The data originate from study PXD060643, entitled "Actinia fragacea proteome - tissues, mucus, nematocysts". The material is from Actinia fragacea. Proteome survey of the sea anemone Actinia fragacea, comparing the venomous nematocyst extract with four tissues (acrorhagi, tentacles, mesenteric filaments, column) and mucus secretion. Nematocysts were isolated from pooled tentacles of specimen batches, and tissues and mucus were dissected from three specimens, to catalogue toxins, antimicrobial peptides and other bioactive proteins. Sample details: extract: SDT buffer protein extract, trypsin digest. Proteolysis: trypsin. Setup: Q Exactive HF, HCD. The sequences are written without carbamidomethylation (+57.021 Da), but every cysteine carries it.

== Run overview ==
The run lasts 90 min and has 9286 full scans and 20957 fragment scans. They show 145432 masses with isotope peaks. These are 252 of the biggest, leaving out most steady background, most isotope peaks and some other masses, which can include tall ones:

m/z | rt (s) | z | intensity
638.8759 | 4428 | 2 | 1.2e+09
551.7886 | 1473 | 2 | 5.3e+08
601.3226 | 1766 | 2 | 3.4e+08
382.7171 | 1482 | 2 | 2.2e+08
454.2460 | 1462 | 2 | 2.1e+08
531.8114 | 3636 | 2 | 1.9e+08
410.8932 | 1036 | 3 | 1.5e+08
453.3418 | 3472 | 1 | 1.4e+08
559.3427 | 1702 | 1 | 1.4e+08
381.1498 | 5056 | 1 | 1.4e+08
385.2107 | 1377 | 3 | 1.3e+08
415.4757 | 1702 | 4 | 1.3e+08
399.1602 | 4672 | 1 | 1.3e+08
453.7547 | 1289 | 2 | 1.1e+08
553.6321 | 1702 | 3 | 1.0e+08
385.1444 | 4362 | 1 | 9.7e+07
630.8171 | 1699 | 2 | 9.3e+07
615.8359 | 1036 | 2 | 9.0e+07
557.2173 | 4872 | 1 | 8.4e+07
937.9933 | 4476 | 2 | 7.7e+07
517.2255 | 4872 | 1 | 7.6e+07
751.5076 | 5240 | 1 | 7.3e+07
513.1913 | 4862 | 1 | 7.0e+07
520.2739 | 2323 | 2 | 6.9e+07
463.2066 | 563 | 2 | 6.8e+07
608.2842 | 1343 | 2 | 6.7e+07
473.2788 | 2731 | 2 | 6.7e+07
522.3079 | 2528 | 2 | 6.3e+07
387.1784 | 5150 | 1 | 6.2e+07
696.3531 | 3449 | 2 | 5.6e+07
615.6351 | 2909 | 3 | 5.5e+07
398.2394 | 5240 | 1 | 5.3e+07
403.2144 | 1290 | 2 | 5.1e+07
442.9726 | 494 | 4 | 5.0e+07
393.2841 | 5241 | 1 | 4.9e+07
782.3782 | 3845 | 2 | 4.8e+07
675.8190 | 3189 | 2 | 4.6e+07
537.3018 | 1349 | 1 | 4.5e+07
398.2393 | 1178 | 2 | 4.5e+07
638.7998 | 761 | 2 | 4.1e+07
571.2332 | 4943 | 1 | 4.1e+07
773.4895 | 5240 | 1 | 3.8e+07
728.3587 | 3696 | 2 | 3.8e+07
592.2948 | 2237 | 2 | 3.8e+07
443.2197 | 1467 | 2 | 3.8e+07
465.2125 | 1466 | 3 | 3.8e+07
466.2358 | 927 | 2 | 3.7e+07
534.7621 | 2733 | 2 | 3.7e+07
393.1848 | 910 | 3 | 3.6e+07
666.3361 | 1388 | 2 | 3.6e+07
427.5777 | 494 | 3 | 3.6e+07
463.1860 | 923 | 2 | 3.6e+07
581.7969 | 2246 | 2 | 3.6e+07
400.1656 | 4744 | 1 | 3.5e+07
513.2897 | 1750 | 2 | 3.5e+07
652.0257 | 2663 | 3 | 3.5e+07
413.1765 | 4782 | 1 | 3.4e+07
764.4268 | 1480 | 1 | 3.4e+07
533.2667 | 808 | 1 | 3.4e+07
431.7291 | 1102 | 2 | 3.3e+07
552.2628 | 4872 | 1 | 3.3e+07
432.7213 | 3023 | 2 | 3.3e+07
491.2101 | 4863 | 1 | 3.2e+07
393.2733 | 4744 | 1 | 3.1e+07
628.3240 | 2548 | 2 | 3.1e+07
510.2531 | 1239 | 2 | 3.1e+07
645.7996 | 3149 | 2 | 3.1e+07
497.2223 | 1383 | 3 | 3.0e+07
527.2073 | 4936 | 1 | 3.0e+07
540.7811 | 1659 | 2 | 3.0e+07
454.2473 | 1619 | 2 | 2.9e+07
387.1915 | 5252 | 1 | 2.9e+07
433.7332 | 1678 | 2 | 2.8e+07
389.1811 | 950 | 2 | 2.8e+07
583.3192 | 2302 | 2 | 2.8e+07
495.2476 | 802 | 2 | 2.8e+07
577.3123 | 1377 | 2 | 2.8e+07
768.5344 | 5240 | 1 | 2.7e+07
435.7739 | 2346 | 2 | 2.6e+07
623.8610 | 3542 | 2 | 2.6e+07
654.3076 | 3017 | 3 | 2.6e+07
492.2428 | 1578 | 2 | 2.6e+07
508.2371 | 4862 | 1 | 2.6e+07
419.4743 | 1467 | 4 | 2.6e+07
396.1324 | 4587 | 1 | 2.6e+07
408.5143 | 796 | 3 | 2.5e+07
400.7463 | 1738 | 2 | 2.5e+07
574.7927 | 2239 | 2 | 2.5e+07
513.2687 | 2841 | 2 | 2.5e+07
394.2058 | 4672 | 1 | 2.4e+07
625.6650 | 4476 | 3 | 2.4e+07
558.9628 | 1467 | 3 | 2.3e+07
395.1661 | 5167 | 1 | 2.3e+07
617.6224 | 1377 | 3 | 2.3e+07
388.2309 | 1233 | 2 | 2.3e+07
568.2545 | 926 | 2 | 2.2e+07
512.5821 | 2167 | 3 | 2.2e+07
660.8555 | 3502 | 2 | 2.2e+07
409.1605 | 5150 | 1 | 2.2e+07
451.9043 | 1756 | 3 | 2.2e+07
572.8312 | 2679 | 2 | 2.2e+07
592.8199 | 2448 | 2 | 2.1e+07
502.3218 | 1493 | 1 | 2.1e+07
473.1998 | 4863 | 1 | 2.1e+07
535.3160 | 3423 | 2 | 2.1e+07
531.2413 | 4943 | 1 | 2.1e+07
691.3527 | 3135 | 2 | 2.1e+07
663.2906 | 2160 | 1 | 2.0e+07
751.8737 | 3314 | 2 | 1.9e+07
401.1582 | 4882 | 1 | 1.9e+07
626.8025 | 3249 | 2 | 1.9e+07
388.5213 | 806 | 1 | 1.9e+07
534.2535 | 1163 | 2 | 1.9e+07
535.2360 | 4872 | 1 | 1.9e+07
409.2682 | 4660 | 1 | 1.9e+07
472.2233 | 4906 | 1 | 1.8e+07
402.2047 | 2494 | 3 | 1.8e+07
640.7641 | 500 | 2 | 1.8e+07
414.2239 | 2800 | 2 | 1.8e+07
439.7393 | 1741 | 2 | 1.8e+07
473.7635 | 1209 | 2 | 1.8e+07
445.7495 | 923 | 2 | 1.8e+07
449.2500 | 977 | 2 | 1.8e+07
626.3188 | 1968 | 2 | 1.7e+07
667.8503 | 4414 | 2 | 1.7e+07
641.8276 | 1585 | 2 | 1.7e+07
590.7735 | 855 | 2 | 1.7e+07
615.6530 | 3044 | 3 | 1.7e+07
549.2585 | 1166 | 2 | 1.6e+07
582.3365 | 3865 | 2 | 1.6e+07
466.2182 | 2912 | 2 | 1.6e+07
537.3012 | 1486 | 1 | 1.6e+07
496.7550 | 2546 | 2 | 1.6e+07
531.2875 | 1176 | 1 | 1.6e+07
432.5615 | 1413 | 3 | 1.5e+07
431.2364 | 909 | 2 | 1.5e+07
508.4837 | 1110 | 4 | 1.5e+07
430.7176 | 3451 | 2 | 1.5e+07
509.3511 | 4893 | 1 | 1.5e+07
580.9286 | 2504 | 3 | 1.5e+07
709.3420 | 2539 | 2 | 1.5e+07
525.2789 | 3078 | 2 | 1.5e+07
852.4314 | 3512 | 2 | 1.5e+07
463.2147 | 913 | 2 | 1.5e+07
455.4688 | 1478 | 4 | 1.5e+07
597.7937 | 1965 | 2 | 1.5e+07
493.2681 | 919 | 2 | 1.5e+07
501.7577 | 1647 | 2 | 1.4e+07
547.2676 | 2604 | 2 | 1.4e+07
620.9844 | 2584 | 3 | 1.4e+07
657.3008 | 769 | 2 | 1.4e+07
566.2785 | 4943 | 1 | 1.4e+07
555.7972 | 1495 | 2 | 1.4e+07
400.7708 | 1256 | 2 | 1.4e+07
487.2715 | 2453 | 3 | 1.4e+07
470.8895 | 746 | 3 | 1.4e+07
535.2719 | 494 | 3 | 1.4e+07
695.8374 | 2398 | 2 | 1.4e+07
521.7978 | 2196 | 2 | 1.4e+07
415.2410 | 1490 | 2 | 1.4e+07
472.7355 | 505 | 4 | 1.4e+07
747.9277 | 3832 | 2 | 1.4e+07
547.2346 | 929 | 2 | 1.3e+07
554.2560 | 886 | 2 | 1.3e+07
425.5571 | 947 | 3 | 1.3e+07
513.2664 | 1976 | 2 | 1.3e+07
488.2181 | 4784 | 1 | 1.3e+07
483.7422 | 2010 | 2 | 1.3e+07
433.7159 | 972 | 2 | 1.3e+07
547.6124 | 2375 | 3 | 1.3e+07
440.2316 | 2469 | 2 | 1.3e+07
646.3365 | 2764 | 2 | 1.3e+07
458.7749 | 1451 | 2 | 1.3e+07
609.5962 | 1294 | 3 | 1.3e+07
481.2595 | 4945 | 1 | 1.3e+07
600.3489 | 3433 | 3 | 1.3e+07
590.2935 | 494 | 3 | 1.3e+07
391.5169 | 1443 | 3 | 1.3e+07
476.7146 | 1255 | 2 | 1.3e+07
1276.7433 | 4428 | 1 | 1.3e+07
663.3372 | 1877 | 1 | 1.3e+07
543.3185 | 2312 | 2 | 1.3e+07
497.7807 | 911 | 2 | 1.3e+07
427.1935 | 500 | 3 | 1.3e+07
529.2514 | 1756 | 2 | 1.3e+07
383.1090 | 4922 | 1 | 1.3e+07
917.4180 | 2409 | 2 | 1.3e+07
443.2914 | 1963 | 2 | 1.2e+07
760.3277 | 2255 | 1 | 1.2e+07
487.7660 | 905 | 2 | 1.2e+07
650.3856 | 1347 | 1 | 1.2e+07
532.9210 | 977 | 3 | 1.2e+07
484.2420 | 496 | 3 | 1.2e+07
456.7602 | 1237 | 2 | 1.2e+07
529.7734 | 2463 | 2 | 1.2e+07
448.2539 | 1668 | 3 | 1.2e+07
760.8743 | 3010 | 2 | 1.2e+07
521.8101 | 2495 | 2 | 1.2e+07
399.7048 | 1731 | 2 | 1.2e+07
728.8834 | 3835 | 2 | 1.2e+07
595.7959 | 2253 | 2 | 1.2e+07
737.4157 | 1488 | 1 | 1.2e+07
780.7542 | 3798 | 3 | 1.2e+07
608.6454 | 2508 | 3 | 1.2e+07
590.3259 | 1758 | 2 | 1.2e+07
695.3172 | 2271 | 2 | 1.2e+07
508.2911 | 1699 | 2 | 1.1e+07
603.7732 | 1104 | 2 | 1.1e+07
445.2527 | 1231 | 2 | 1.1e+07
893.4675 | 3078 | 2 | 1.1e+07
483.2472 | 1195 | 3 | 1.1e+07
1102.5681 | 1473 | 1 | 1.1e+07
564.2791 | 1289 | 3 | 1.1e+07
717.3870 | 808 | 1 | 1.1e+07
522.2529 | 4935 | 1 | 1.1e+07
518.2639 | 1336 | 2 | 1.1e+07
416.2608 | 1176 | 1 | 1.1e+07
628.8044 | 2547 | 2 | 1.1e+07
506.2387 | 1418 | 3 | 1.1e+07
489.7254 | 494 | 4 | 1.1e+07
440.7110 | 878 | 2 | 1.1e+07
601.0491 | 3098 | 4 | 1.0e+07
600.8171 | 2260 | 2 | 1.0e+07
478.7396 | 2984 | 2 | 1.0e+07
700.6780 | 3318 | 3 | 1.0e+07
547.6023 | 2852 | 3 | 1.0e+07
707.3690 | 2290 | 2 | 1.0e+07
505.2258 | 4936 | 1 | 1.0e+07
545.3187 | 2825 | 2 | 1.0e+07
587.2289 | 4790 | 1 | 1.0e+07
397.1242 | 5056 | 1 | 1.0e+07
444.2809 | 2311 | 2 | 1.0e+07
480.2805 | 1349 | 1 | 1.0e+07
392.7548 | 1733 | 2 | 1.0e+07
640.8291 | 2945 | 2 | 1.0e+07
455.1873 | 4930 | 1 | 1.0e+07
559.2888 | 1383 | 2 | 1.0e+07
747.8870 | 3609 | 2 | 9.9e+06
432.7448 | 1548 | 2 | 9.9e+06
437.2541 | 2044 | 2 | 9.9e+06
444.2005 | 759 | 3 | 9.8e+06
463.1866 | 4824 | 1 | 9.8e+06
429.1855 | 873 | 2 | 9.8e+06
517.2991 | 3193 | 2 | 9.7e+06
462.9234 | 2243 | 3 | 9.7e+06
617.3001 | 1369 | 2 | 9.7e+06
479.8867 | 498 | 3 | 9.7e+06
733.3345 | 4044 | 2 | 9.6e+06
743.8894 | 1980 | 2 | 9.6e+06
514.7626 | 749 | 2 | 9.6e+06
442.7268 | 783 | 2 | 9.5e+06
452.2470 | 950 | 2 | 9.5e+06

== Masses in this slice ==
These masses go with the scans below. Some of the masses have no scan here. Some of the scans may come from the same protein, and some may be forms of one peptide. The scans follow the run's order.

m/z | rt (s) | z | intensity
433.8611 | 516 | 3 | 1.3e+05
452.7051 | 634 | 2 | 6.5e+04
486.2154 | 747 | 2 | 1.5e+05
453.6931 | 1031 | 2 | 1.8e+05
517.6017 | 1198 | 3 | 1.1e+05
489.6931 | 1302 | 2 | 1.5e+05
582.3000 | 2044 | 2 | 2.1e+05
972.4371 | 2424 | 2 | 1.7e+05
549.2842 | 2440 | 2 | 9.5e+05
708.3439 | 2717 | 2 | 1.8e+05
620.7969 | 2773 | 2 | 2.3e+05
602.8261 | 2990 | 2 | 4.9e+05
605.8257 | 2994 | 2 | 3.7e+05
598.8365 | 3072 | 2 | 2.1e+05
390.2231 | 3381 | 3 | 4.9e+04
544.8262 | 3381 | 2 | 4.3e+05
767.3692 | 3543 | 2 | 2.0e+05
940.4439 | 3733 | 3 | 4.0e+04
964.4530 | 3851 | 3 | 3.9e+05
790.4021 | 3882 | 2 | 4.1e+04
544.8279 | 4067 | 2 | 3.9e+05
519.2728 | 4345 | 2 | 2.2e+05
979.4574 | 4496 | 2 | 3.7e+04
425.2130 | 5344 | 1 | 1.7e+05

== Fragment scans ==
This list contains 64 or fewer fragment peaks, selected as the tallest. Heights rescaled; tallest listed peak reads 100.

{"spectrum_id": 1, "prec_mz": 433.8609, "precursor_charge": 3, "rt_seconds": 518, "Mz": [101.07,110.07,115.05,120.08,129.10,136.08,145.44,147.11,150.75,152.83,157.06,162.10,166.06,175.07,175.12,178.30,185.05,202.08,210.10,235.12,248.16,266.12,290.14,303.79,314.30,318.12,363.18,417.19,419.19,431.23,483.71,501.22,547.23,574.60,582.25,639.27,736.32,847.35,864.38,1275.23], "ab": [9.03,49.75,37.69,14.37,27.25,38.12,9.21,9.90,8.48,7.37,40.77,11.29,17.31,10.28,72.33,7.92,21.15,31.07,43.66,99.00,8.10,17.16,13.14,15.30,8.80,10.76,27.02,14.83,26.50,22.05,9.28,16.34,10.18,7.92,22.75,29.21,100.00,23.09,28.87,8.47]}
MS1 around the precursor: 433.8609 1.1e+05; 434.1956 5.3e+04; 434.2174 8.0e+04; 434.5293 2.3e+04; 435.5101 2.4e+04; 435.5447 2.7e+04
Top hit: SNPHQPGYEDR (99%)
Source protein: LIM and SH3 domain protein Lasp-like (LOC116300074, A0A6P8IDY0, Actinia tenebrosa)
Annotated peaks: 175.12 y1, 290.14 y2, 419.19 y3, 210.10 y3 2+, 582.25 y4, 639.27 y5, 736.32 y6, 864.38 y7, 501.22 y8 2+, 202.08 b2, 847.35 y7-NH3, 185.05 b2-NH3, 547.23 b5-NH3, 235.12 int(PH), 266.12 int(HQ), 363.18 int(PHQ), 101.07 Q immonium, 110.07 H immonium, 136.08 Y immonium

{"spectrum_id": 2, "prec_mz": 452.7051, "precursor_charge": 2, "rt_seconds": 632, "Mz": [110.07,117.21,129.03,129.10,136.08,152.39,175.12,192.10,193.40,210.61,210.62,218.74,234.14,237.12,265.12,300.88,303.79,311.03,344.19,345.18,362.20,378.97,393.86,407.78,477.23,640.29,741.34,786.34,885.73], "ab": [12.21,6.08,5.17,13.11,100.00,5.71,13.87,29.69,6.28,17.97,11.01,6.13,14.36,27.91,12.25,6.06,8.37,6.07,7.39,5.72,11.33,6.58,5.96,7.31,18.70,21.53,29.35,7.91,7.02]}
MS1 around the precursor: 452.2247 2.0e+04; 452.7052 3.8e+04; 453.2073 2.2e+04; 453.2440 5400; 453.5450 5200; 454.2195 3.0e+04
Top hit: YTYDQSK (99%)
Source protein: Uncharacterized protein LOC116290940 isoform X2 (LOC116290940, A0A6P8HMQ2, Actinia tenebrosa)
Annotated peaks: 234.14 y2, 362.20 y3, 477.23 y4, 640.29 y5, 741.34 y6, 265.12 b2, 129.10 y1-H2O, 344.19 y3-H2O, 345.18 y3-NH3, 237.12 a2, 136.08 Y immonium

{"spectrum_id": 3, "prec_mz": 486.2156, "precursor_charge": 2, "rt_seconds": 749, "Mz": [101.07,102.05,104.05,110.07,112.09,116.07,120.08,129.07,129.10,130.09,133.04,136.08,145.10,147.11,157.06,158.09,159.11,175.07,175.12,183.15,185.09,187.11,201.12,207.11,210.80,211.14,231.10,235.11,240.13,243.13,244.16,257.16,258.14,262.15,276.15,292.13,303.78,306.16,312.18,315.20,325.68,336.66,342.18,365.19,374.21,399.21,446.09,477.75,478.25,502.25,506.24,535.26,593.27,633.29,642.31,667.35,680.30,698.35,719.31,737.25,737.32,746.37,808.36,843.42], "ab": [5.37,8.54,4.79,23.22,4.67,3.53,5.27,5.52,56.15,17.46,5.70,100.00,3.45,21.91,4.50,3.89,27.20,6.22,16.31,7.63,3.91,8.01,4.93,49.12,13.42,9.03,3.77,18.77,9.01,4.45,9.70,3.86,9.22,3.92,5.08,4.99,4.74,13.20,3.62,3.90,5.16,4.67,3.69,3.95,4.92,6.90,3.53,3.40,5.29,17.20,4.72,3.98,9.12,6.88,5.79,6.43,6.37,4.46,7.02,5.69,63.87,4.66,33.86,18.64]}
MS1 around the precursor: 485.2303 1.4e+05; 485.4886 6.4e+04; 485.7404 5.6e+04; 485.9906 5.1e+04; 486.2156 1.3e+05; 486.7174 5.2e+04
Top hit: YAGSSAEMR (99%)
Source protein: LIM and SH3 domain protein Lasp-like (LOC116300074, A0A6P8IDY0, Actinia tenebrosa)
Annotated peaks: 175.12 y1, 306.16 y2, 506.24 y4, 593.27 y5, 680.30 y6, 737.32 y7, 808.36 y8, 235.11 b2, 292.13 b3, 158.09 y1-NH3, 719.31 y7-H2O, 207.11 a2, 101.07 int(AG-CO), 129.07 int(AG), 157.06 int(SS-H2O), 175.07 int(SS), 102.05 E immonium, 104.05 M immonium, 112.09 R-NH3 immonium, 136.08 Y immonium

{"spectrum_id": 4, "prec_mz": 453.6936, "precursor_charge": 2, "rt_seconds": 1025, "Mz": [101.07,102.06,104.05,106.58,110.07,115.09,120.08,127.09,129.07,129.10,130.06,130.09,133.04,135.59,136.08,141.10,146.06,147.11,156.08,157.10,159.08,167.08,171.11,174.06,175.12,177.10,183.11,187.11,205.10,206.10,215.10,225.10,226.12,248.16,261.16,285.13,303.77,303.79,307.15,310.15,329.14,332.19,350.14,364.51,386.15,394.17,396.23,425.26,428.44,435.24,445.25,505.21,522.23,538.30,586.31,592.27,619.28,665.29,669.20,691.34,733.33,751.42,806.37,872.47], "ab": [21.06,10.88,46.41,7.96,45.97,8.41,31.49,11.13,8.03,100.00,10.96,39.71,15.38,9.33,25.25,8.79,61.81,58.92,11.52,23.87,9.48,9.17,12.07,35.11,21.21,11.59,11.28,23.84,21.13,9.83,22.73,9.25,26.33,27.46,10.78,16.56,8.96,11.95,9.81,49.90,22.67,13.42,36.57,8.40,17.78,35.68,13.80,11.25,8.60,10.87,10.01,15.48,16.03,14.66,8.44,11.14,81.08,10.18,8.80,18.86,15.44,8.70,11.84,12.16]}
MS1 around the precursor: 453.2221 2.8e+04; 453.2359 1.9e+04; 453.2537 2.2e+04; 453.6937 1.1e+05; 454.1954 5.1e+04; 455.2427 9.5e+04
Top hit: (ac)-MNPQCSK (99%)
Source protein: LIM and SH3 domain protein Lasp-like (LOC116300074, A0A6P8IDY0, Actinia tenebrosa)
Annotated peaks: 147.11 y1, 394.17 y3, 522.23 y4, 619.28 y5, 310.15 y5 2+, 733.33 y6, 174.06 b1, 129.10 y1-H2O, 130.09 y1-NH3, 505.21 y4-NH3, 146.06 a1, 386.15 int(PQC), 101.07 Q immonium, 104.05 M immonium, 133.04 C(cam) immonium

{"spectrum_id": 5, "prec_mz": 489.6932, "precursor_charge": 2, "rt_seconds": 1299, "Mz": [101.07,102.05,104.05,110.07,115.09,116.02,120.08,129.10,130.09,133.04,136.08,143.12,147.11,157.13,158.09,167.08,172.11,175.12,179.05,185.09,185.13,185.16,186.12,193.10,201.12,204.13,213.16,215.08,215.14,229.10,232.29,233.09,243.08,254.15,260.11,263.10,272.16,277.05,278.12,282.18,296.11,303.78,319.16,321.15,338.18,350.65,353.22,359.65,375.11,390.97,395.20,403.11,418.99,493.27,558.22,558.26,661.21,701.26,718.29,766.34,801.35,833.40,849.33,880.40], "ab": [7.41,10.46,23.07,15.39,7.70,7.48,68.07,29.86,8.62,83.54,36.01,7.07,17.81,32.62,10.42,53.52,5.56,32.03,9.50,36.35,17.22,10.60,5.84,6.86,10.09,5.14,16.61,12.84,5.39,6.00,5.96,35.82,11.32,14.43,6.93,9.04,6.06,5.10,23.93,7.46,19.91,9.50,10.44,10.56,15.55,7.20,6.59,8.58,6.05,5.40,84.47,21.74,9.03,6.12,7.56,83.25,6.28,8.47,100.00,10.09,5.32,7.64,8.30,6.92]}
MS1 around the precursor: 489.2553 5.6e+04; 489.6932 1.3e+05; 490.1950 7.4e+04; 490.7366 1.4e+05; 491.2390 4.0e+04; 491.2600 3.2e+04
Top hit: EMCYGYR (99%)
Source protein: Proteasome subunit beta (LOC116299225, A0A6P8I584, Actinia tenebrosa)
Annotated peaks: 175.12 y1, 338.18 y2, 395.20 y3, 558.26 y4, 718.29 y5, 359.65 y5 2+, 849.33 y6, 158.09 y1-NH3, 321.15 y2-NH3, 701.26 y5-NH3, 243.08 b2-H2O, 403.11 b3-H2O, 102.05 a1, 233.09 a2, 104.05 M immonium, 133.04 C(cam) immonium, 136.08 Y immonium

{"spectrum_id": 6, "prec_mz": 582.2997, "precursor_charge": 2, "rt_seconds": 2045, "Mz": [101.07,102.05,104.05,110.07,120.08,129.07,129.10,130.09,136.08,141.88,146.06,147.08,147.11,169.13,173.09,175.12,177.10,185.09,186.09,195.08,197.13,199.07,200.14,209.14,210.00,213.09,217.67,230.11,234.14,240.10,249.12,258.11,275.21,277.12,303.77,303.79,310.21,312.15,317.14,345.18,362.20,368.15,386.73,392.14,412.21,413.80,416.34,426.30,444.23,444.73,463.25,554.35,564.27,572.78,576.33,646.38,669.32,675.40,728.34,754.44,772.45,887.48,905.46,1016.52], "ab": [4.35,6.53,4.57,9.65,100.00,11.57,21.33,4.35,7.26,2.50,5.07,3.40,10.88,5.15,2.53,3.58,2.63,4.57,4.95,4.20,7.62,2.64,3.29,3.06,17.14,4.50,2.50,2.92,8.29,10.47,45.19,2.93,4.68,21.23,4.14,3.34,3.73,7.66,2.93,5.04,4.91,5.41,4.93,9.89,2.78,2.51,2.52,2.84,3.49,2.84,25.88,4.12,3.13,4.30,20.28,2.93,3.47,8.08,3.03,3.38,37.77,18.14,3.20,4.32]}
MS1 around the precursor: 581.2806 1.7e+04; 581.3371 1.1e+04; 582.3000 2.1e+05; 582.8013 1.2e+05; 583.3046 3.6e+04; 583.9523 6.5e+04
Top hit: FEDPVLTQSK (99%)
Source protein: Uncharacterized protein LOC116290940 isoform X2 (LOC116290940, A0A6P8HMQ2, Actinia tenebrosa)
Annotated peaks: 147.11 y1, 234.14 y2, 362.20 y3, 463.25 y4, 576.33 y5, 675.40 y6, 772.45 y7, 386.73 y7 2+, 887.48 y8, 1016.52 y9, 277.12 b2, 392.14 b3, 129.10 y1-H2O, 130.09 y1-NH3, 345.18 y3-NH3, 754.44 y7-H2O, 249.12 a2, 169.13 int(PV-CO), 185.09 int(DP-CO), 197.13 int(PV), 213.09 int(DP), 230.11 int(TQ), 310.21 int(PVL), 312.15 int(DPV), 317.14 int(TQS), 101.07 Q immonium, 102.05 E immonium, 120.08 F immonium

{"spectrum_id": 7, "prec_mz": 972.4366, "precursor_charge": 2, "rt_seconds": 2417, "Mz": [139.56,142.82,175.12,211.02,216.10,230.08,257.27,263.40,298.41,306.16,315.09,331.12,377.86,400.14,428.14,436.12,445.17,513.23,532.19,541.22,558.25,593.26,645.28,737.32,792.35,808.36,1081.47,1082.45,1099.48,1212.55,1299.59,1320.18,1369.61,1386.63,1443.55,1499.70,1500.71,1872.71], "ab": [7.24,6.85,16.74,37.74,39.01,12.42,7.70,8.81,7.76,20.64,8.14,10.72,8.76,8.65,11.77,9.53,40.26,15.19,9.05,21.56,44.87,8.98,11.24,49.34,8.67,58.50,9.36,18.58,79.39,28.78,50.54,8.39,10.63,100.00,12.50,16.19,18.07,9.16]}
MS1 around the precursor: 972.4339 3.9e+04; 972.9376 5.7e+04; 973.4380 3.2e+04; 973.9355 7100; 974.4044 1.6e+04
Top hit: no confident match

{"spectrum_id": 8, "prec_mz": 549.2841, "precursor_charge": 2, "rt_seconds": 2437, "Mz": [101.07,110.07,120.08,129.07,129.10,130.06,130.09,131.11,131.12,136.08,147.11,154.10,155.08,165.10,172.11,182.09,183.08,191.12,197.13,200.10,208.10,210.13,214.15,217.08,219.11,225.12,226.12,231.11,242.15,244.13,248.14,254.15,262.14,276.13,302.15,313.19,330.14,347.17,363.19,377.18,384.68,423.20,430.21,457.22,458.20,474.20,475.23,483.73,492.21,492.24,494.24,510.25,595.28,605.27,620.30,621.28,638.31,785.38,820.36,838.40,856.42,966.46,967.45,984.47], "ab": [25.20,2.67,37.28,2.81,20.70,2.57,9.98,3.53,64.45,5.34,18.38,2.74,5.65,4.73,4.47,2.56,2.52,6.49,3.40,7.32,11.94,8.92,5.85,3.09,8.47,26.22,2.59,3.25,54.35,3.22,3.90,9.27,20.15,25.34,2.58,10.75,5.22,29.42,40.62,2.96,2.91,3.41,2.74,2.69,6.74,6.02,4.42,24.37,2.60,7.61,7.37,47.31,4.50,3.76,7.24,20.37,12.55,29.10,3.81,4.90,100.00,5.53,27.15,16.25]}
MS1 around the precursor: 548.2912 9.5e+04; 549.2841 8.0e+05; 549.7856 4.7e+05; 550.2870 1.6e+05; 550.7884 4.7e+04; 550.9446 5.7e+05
Top hit: IQAFQFTDK (99%)
Source protein: thioredoxin-dependent peroxiredoxin (LOC116290923, A0A6P8HMN3, Actinia tenebrosa)
Annotated peaks: 147.11 y1, 262.14 y2, 363.19 y3, 510.25 y4, 638.31 y5, 785.38 y6, 856.42 y7, 984.47 y8, 242.15 b2, 313.19 b3, 129.10 y1-H2O, 130.09 y1-NH3, 244.13 y2-H2O, 492.24 y4-H2O, 620.30 y5-H2O, 621.28 y5-NH3, 384.68 y6-NH3 2+, 838.40 y7-H2O, 966.46 y8-H2O, 967.45 y8-NH3, 483.73 y8-H2O 2+, 225.12 b2-NH3, 214.15 a2, 172.11 int(QA-CO), 191.12 int(AF-CO), 200.10 int(QA), 217.08 int(TD), 219.11 int(AF), 248.14 int(FQ-CO), 276.13 int(FQ), 347.17 int(QAF), 377.18 int(QFT), 423.20 int(FQF), 475.23 int(QAFQ), 492.21 int(QFTD), 494.24 int(AFQF), 101.07 Q immonium, 120.08 F immonium

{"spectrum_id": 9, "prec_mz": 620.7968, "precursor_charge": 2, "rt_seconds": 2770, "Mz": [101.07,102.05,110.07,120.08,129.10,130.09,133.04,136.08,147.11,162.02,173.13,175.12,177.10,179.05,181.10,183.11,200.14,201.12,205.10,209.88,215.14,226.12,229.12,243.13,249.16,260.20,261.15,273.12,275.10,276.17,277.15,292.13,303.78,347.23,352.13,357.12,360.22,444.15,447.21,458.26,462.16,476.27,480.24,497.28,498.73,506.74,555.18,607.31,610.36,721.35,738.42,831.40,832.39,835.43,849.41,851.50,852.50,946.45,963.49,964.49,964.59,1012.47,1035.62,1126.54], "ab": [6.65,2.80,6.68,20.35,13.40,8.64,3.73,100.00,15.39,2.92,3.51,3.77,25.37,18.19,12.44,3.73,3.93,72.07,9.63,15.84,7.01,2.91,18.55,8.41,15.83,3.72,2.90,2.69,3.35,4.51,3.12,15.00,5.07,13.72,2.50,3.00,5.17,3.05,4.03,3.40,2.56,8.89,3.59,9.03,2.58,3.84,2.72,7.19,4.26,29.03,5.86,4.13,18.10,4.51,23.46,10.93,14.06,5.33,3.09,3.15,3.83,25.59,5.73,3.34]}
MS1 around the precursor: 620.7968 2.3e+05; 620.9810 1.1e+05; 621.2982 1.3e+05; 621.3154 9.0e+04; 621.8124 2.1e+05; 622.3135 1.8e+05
Top hit: DLYQNMESIK (99%)
Source protein: Uncharacterized protein LOC116290940 isoform X2 (LOC116290940, A0A6P8HMQ2, Actinia tenebrosa)
Annotated peaks: 147.11 y1, 260.20 y2, 347.23 y3, 476.27 y4, 607.31 y5, 721.35 y6, 849.41 y7, 1012.47 y8, 506.74 y8 2+, 229.12 b2, 129.10 y1-H2O, 130.09 y1-NH3, 458.26 y4-H2O, 831.40 y7-H2O, 832.39 y7-NH3, 201.12 a2, 249.16 int(LY-CO), 277.15 int(LY), 292.13 int(YQ), 462.16 int(NMES), 101.07 Q immonium, 102.05 E immonium, 136.08 Y immonium

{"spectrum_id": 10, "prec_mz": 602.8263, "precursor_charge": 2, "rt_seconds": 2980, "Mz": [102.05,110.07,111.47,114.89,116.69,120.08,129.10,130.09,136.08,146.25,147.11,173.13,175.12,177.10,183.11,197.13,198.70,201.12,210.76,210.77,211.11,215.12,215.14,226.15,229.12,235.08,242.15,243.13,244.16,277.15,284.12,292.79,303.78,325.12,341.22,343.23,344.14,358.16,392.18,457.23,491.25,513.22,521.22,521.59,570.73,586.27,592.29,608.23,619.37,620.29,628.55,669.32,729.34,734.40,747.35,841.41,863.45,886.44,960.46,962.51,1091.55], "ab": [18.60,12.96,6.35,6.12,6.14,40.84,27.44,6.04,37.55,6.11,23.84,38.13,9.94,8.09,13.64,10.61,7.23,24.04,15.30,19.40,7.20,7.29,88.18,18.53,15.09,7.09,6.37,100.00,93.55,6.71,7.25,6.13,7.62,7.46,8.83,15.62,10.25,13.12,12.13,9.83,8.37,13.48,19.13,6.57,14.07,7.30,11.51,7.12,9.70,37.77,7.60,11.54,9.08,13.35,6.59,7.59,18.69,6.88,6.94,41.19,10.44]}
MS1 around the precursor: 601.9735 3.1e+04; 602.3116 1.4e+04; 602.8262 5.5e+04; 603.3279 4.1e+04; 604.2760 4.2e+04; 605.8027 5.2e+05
Top hit: IEVEDLYVPK (99%)
Source protein: peptidylprolyl isomerase (LOC116290140, A0A6P8HK74, Actinia tenebrosa)
Annotated peaks: 147.11 y1, 244.16 y2, 343.23 y3, 619.37 y5, 734.40 y6, 863.45 y7, 962.51 y8, 1091.55 y9, 243.13 b2, 586.27 b5, 129.10 y1-H2O, 130.09 y1-NH3, 226.15 y2-H2O, 215.14 a2, 197.13 int(VP), 201.12 int(EV-CO), 211.11 int(EV-H2O), 229.12 int(EV), 277.15 int(LY), 344.14 int(VED), 358.16 int(EVE), 392.18 int(DLY), 457.23 int(VEDL), 491.25 int(DLYV), 521.22 int(EDLY), 102.05 E immonium, 136.08 Y immonium

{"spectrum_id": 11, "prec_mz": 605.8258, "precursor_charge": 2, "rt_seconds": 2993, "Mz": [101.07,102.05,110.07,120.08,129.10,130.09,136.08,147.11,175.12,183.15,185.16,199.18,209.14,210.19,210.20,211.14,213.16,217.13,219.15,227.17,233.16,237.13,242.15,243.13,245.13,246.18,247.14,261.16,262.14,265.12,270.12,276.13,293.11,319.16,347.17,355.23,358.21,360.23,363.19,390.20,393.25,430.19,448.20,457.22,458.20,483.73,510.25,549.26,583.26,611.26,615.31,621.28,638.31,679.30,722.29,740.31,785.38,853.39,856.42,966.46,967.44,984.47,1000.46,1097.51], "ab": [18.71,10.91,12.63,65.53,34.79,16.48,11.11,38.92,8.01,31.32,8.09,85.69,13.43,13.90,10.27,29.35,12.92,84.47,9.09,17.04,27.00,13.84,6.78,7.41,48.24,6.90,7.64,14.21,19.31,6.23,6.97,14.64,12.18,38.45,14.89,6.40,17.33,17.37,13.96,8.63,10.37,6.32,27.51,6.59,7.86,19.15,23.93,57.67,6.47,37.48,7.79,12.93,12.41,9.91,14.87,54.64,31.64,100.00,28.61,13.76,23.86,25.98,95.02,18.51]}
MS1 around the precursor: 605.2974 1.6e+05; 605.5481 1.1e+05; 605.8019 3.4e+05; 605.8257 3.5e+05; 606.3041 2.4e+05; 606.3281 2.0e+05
Relative to scan 8, this peptide measures about 113.08 Da heavier. Recurring here: that scan's y1, y2, y3, y4, y5, y6, y7 and y8. Shifted by that mass: scan 8's b2 to 355.23 (b3 here).
Top hit: LIQAFQFTDK (99%)
Source protein: thioredoxin-dependent peroxiredoxin (LOC116290923, A0A6P8HMN3, Actinia tenebrosa)
Annotated peaks: 147.11 y1, 262.14 y2, 363.19 y3, 510.25 y4, 638.31 y5, 785.38 y6, 856.42 y7, 984.47 y8, 227.17 b2, 355.23 b3, 129.10 y1-H2O, 130.09 y1-NH3, 621.28 y5-NH3, 966.46 y8-H2O, 967.44 y8-NH3, 483.73 y8-H2O 2+, 199.18 a2, 347.17 int(QAF), 101.07 Q immonium, 120.08 F immonium

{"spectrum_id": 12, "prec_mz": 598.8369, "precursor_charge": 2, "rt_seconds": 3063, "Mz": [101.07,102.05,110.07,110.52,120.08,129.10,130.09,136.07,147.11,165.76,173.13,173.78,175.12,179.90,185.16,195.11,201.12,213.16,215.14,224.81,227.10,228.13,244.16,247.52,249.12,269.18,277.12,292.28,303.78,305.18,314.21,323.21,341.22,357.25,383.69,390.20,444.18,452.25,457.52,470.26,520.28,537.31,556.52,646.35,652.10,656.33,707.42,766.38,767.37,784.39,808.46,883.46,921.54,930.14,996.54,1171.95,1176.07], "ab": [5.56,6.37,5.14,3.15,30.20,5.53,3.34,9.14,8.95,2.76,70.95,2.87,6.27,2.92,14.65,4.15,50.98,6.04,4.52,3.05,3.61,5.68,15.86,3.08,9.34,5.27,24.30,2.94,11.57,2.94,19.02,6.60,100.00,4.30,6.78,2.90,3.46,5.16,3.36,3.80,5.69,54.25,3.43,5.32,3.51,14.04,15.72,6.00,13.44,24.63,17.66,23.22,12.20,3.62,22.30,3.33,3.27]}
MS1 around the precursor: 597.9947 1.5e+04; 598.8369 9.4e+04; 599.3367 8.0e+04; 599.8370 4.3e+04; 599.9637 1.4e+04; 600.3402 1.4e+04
Top hit: SILVQWEPPK (99%)
Source protein: Receptor-type tyrosine-protein phosphatase delta-like (LOC116307101, A0A6P8J0V6, Actinia tenebrosa)
Annotated peaks: 147.11 y1, 244.16 y2, 341.22 y3, 470.26 y4, 656.33 y5, 784.39 y6, 883.46 y7, 996.54 y8, 201.12 b2, 314.21 b3, 129.10 y1-H2O, 130.09 y1-NH3, 323.21 y3-H2O, 452.25 y4-H2O, 766.38 y6-H2O, 767.37 y6-NH3, 383.69 y6-H2O 2+, 173.13 a2, 185.16 int(LV-CO), 195.11 int(PP), 213.16 int(LV), 227.10 int(EP), 228.13 int(VQ), 444.18 int(QWE), 101.07 Q immonium, 102.05 E immonium

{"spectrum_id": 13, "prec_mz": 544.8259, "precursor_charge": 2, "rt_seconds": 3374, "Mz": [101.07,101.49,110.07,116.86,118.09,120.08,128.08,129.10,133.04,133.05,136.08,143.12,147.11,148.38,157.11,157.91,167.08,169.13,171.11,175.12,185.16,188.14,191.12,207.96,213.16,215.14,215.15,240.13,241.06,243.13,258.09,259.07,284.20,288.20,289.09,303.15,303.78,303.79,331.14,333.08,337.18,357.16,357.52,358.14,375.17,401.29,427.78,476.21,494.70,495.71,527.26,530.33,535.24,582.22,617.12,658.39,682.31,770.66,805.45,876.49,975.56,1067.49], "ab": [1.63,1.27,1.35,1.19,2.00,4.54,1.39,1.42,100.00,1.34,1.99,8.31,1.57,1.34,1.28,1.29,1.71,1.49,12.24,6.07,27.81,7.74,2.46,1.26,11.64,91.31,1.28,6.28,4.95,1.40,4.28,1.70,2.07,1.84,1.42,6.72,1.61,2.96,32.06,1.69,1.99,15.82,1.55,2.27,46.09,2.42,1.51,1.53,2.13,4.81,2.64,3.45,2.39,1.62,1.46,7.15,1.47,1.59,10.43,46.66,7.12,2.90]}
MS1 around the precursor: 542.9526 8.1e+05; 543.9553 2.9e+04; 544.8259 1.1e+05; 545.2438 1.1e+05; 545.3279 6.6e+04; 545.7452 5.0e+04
Top hit: IVAFQELIR (99%)
Source protein: Uncharacterized protein LOC116290940 isoform X2 (LOC116290940, A0A6P8HMQ2, Actinia tenebrosa)
Annotated peaks: 175.12 y1, 288.20 y2, 401.29 y3, 530.33 y4, 658.39 y5, 805.45 y6, 876.49 y7, 975.56 y8, 213.16 b2, 284.20 b3, 185.16 a2, 476.21 int(AFQE), 101.07 Q immonium, 120.08 F immonium

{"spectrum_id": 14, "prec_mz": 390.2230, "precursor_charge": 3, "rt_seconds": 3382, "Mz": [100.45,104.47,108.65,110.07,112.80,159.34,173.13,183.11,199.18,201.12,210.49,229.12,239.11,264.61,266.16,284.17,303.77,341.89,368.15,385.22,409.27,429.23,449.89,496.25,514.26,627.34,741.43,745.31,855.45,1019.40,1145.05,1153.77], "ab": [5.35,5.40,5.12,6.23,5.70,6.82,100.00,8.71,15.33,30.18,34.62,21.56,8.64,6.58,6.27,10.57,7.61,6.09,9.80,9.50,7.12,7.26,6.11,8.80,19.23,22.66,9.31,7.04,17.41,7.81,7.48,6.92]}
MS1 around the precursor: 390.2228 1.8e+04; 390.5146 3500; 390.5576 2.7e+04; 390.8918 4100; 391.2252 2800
Top hit: SLLDLIETHK (99%)
Source protein: Metabotropic glutamate receptor 8-like (LOC116297229, A0A6P8I172, Actinia tenebrosa)
Annotated peaks: 284.17 y2, 385.22 y3, 514.26 y4, 627.34 y5, 855.45 y7, 201.12 b2, 429.23 b4, 266.16 y2-H2O, 496.25 y4-H2O, 183.11 b2-H2O, 173.13 a2, 229.12 int(LD), 239.11 int(TH), 368.15 int(ETH), 110.07 H immonium

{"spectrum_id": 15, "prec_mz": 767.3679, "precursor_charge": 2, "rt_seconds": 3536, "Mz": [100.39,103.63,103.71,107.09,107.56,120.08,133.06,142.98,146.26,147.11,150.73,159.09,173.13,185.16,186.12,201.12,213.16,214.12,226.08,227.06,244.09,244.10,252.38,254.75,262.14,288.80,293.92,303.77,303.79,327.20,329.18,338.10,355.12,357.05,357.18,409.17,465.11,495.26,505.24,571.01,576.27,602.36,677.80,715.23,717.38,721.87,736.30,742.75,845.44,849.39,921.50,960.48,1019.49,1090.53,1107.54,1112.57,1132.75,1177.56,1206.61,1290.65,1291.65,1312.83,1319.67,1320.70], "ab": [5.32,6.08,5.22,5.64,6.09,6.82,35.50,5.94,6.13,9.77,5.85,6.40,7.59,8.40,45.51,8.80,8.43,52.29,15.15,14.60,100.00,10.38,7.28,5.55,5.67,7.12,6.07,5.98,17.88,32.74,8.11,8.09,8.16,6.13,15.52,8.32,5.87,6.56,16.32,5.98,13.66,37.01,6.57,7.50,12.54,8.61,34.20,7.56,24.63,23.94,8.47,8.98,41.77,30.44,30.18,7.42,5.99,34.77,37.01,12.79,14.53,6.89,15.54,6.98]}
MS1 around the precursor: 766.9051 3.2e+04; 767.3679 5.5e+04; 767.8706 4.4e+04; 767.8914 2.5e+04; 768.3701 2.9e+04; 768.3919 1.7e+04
Top hit: DQLSAGIICAGWDK (99%)
Source protein: Proteasome subunit beta (LOC116299225, A0A6P8I584, Actinia tenebrosa)
Annotated peaks: 147.11 y1, 262.14 y2, 505.24 y4, 576.27 y5, 736.30 y6, 849.39 y7, 1019.49 y9, 1090.53 y10, 1177.56 y11, 1290.65 y12, 244.09 b2, 357.18 b3, 226.08 b2-H2O, 227.06 b2-NH3, 329.18 a3, 159.09 W immonium, 1291.65 y12 13C

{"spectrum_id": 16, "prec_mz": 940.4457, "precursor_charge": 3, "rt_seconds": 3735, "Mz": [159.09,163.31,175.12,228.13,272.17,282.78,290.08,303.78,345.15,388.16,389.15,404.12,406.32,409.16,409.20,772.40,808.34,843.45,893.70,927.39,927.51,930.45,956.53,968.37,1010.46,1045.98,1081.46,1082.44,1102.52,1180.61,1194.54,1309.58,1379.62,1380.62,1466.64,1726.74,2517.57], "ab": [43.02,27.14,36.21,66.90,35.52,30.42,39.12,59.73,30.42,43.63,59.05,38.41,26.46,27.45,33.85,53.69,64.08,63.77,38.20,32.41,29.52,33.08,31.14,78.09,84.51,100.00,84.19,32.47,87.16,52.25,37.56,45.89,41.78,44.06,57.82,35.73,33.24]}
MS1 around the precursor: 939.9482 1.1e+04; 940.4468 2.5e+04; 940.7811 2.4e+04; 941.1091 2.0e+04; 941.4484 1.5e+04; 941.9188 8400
Top hit: INCEVIACSVDSQYSHLAWTNVPR (99%)
Source protein: thioredoxin-dependent peroxiredoxin (LOC116290923, A0A6P8HMN3, Actinia tenebrosa)
Annotated peaks: 175.12 y1, 272.17 y2, 772.40 y6, 843.45 y7, 956.53 y8, 1180.61 y10, 930.45 y16 2+, 1010.46 y17 2+, 1045.98 y18 2+, 1102.52 y19 2+, 228.13 b2, 388.16 b3, 1726.74 b15, 290.08 int(CE), 389.15 int(CEV), 404.12 int(NCE), 159.09 W immonium

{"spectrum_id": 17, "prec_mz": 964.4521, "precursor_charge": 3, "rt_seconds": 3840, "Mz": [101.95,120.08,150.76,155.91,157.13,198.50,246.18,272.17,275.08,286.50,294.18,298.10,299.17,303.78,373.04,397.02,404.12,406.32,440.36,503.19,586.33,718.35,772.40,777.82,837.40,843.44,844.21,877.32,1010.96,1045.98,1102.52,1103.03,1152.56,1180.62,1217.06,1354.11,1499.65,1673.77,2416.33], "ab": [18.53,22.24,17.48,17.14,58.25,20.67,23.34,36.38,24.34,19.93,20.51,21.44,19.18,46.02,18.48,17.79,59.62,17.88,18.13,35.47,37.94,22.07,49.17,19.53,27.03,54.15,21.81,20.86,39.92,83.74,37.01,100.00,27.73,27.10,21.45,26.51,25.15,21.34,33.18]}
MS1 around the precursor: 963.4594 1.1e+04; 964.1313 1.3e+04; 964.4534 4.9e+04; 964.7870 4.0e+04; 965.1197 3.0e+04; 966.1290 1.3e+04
Top hit: no reliable match

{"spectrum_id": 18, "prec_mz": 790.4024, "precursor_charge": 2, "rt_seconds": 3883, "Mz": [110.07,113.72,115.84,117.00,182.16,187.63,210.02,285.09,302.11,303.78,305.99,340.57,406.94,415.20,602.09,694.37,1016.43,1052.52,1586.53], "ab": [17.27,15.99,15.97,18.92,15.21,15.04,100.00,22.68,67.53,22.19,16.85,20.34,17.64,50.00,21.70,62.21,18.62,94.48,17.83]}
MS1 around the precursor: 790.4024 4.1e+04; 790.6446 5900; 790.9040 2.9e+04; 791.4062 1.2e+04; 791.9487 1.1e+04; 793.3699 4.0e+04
Top hit: WDLISAEAPSLYSK (90%)
Source protein: Uncharacterized protein LOC116290940 isoform X2 (LOC116290940, A0A6P8HMQ2, Actinia tenebrosa)
Annotated peaks: 694.37 y6, 1052.52 y10, 302.11 b2, 415.20 b3

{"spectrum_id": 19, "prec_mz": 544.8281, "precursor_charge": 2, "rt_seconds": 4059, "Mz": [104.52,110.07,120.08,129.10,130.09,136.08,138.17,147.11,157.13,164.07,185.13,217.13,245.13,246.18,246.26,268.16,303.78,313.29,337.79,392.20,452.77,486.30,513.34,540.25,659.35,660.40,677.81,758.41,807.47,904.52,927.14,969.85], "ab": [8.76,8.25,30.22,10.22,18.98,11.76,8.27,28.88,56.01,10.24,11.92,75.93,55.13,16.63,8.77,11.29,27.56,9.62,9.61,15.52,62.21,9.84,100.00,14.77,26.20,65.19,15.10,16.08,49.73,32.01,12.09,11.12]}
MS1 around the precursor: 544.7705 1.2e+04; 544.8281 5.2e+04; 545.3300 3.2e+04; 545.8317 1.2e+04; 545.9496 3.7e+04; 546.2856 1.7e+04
Top hit: ALPFFPGLVK (99%)
Source protein: Nucleoside diphosphate kinase (LOC116297553, A0A6P8IAB7, Actinia tenebrosa)
Annotated peaks: 147.11 y1, 246.18 y2, 513.34 y5, 660.40 y6, 807.47 y7, 904.52 y8, 452.77 y8 2+, 185.13 b2, 129.10 y1-H2O, 130.09 y1-NH3, 157.13 a2, 217.13 int(PF-CO), 245.13 int(PF), 268.16 int(PGL), 392.20 int(PFF), 659.35 int(PFFPGL), 120.08 F immonium

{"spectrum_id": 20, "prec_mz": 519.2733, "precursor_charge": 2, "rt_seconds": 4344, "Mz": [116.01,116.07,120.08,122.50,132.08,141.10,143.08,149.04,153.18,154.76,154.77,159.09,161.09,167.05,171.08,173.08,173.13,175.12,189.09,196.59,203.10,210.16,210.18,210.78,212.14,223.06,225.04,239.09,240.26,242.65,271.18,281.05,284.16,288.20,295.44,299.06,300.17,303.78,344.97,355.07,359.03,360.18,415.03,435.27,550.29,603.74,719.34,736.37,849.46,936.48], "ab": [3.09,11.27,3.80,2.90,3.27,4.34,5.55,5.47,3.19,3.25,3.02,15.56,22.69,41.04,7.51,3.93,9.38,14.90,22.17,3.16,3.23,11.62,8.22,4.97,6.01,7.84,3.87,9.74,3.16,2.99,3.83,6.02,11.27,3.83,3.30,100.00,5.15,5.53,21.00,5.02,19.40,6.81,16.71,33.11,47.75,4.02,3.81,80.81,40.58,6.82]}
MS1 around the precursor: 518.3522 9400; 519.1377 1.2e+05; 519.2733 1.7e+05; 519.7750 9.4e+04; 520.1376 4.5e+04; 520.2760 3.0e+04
Top hit: TSLWDFIR (99%)
Source protein: Uncharacterized protein LOC116290940 isoform X2 (LOC116290940, A0A6P8HMQ2, Actinia tenebrosa)
Annotated peaks: 175.12 y1, 288.20 y2, 435.27 y3, 550.29 y4, 736.37 y5, 849.46 y6, 936.48 y7, 189.09 b2, 271.18 y2-NH3, 719.34 y5-NH3, 360.18 y5-NH3 2+, 171.08 b2-H2O, 284.16 b3-H2O, 161.09 a2, 300.17 int(LW), 120.08 F immonium, 159.09 W immonium

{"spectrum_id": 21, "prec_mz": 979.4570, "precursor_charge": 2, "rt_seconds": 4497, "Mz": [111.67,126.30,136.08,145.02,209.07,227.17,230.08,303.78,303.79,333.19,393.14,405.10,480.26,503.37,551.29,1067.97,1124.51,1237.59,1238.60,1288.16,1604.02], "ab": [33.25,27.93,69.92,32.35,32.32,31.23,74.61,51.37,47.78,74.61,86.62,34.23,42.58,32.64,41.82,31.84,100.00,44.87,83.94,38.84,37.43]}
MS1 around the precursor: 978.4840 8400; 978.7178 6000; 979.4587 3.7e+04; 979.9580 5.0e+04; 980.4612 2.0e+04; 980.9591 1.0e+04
Top hit: NDYTNLLSDEEIAFWK (90%)
Source protein: Uncharacterized protein LOC116290940 isoform X2 (LOC116290940, A0A6P8HMQ2, Actinia tenebrosa)
Annotated peaks: 333.19 y2, 480.26 y3, 551.29 y4, 1124.51 y9, 230.08 b2, 393.14 b3, 227.17 int(LL), 136.08 Y immonium

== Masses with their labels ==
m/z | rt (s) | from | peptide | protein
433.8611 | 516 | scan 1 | SNPHQPGYEDR | LIM and SH3 domain protein Lasp-like (A0A6P8IDY0)
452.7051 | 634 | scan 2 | YTYDQSK | Uncharacterized protein LOC116290940 isoform X2 (A0A6P8HMQ2)
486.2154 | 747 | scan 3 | YAGSSAEMR | LIM and SH3 domain protein Lasp-like (A0A6P8IDY0)
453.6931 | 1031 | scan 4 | (ac)-MNPQCSK | LIM and SH3 domain protein Lasp-like (A0A6P8IDY0)
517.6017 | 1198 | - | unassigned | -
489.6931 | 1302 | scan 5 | EMCYGYR | Proteasome subunit beta (A0A6P8I584)
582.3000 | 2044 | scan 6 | FEDPVLTQSK | Uncharacterized protein LOC116290940 isoform X2 (A0A6P8HMQ2)
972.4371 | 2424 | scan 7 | unassigned | -
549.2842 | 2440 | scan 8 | IQAFQFTDK | thioredoxin-dependent peroxiredoxin (A0A6P8HMN3)
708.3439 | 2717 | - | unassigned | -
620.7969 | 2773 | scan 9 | DLYQNMESIK | Uncharacterized protein LOC116290940 isoform X2 (A0A6P8HMQ2)
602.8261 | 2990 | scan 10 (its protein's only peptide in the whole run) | IEVEDLYVPK | peptidylprolyl isomerase (A0A6P8HK74) (rests on one peptide)
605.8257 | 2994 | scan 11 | LIQAFQFTDK | thioredoxin-dependent peroxiredoxin (A0A6P8HMN3)
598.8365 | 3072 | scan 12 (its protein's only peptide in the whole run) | SILVQWEPPK | Receptor-type tyrosine-protein phosphatase delta-like (A0A6P8J0V6) (rests on one peptide)
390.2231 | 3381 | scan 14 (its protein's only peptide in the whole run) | SLLDLIETHK | Metabotropic glutamate receptor 8-like (A0A6P8I172) (rests on one peptide)
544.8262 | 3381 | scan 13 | IVAFQELIR | Uncharacterized protein LOC116290940 isoform X2 (A0A6P8HMQ2)
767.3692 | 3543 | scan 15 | DQLSAGIICAGWDK | Proteasome subunit beta (A0A6P8I584)
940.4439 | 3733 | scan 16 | INCEVIACSVDSQYSHLAWTNVPR | thioredoxin-dependent peroxiredoxin (A0A6P8HMN3)
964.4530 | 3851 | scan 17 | unassigned | -
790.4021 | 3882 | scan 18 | WDLISAEAPSLYSK | Uncharacterized protein LOC116290940 isoform X2 (A0A6P8HMQ2)
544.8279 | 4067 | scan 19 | ALPFFPGLVK | Nucleoside diphosphate kinase (A0A6P8IAB7)
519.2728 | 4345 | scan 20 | TSLWDFIR | Uncharacterized protein LOC116290940 isoform X2 (A0A6P8HMQ2)
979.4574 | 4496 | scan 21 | NDYTNLLSDEEIAFWK | Uncharacterized protein LOC116290940 isoform X2 (A0A6P8HMQ2)
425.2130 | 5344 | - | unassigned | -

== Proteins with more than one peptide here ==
- Scans 1, 3 and 4: 3 peptides of LIM and SH3 domain protein Lasp-like (LOC116300074, A0A6P8IDY0, Actinia tenebrosa). These scans cover residues 1-7, 121-129 and 145-155 of its 240 residues.
- Scans 2, 6, 9, 13, 18, 20 and 21: 7 peptides of Uncharacterized protein LOC116290940 isoform X2 (LOC116290940, A0A6P8HMQ2, Actinia tenebrosa). These scans cover residues 110-135, 238-247, 373-386, 609-617, 763-770 and 1505-1511 of its 1763 residues.
- Scans 5 and 15: 2 peptides of Proteasome subunit beta (LOC116299225, A0A6P8I584, Actinia tenebrosa). These scans cover residues 113-133 of its 228 residues.
- Scans 8, 11 and 16: 3 peptides of thioredoxin-dependent peroxiredoxin (LOC116290923, A0A6P8HMN3, Actinia tenebrosa). These scans cover residues 114-137 and 204-213 of its 244 residues.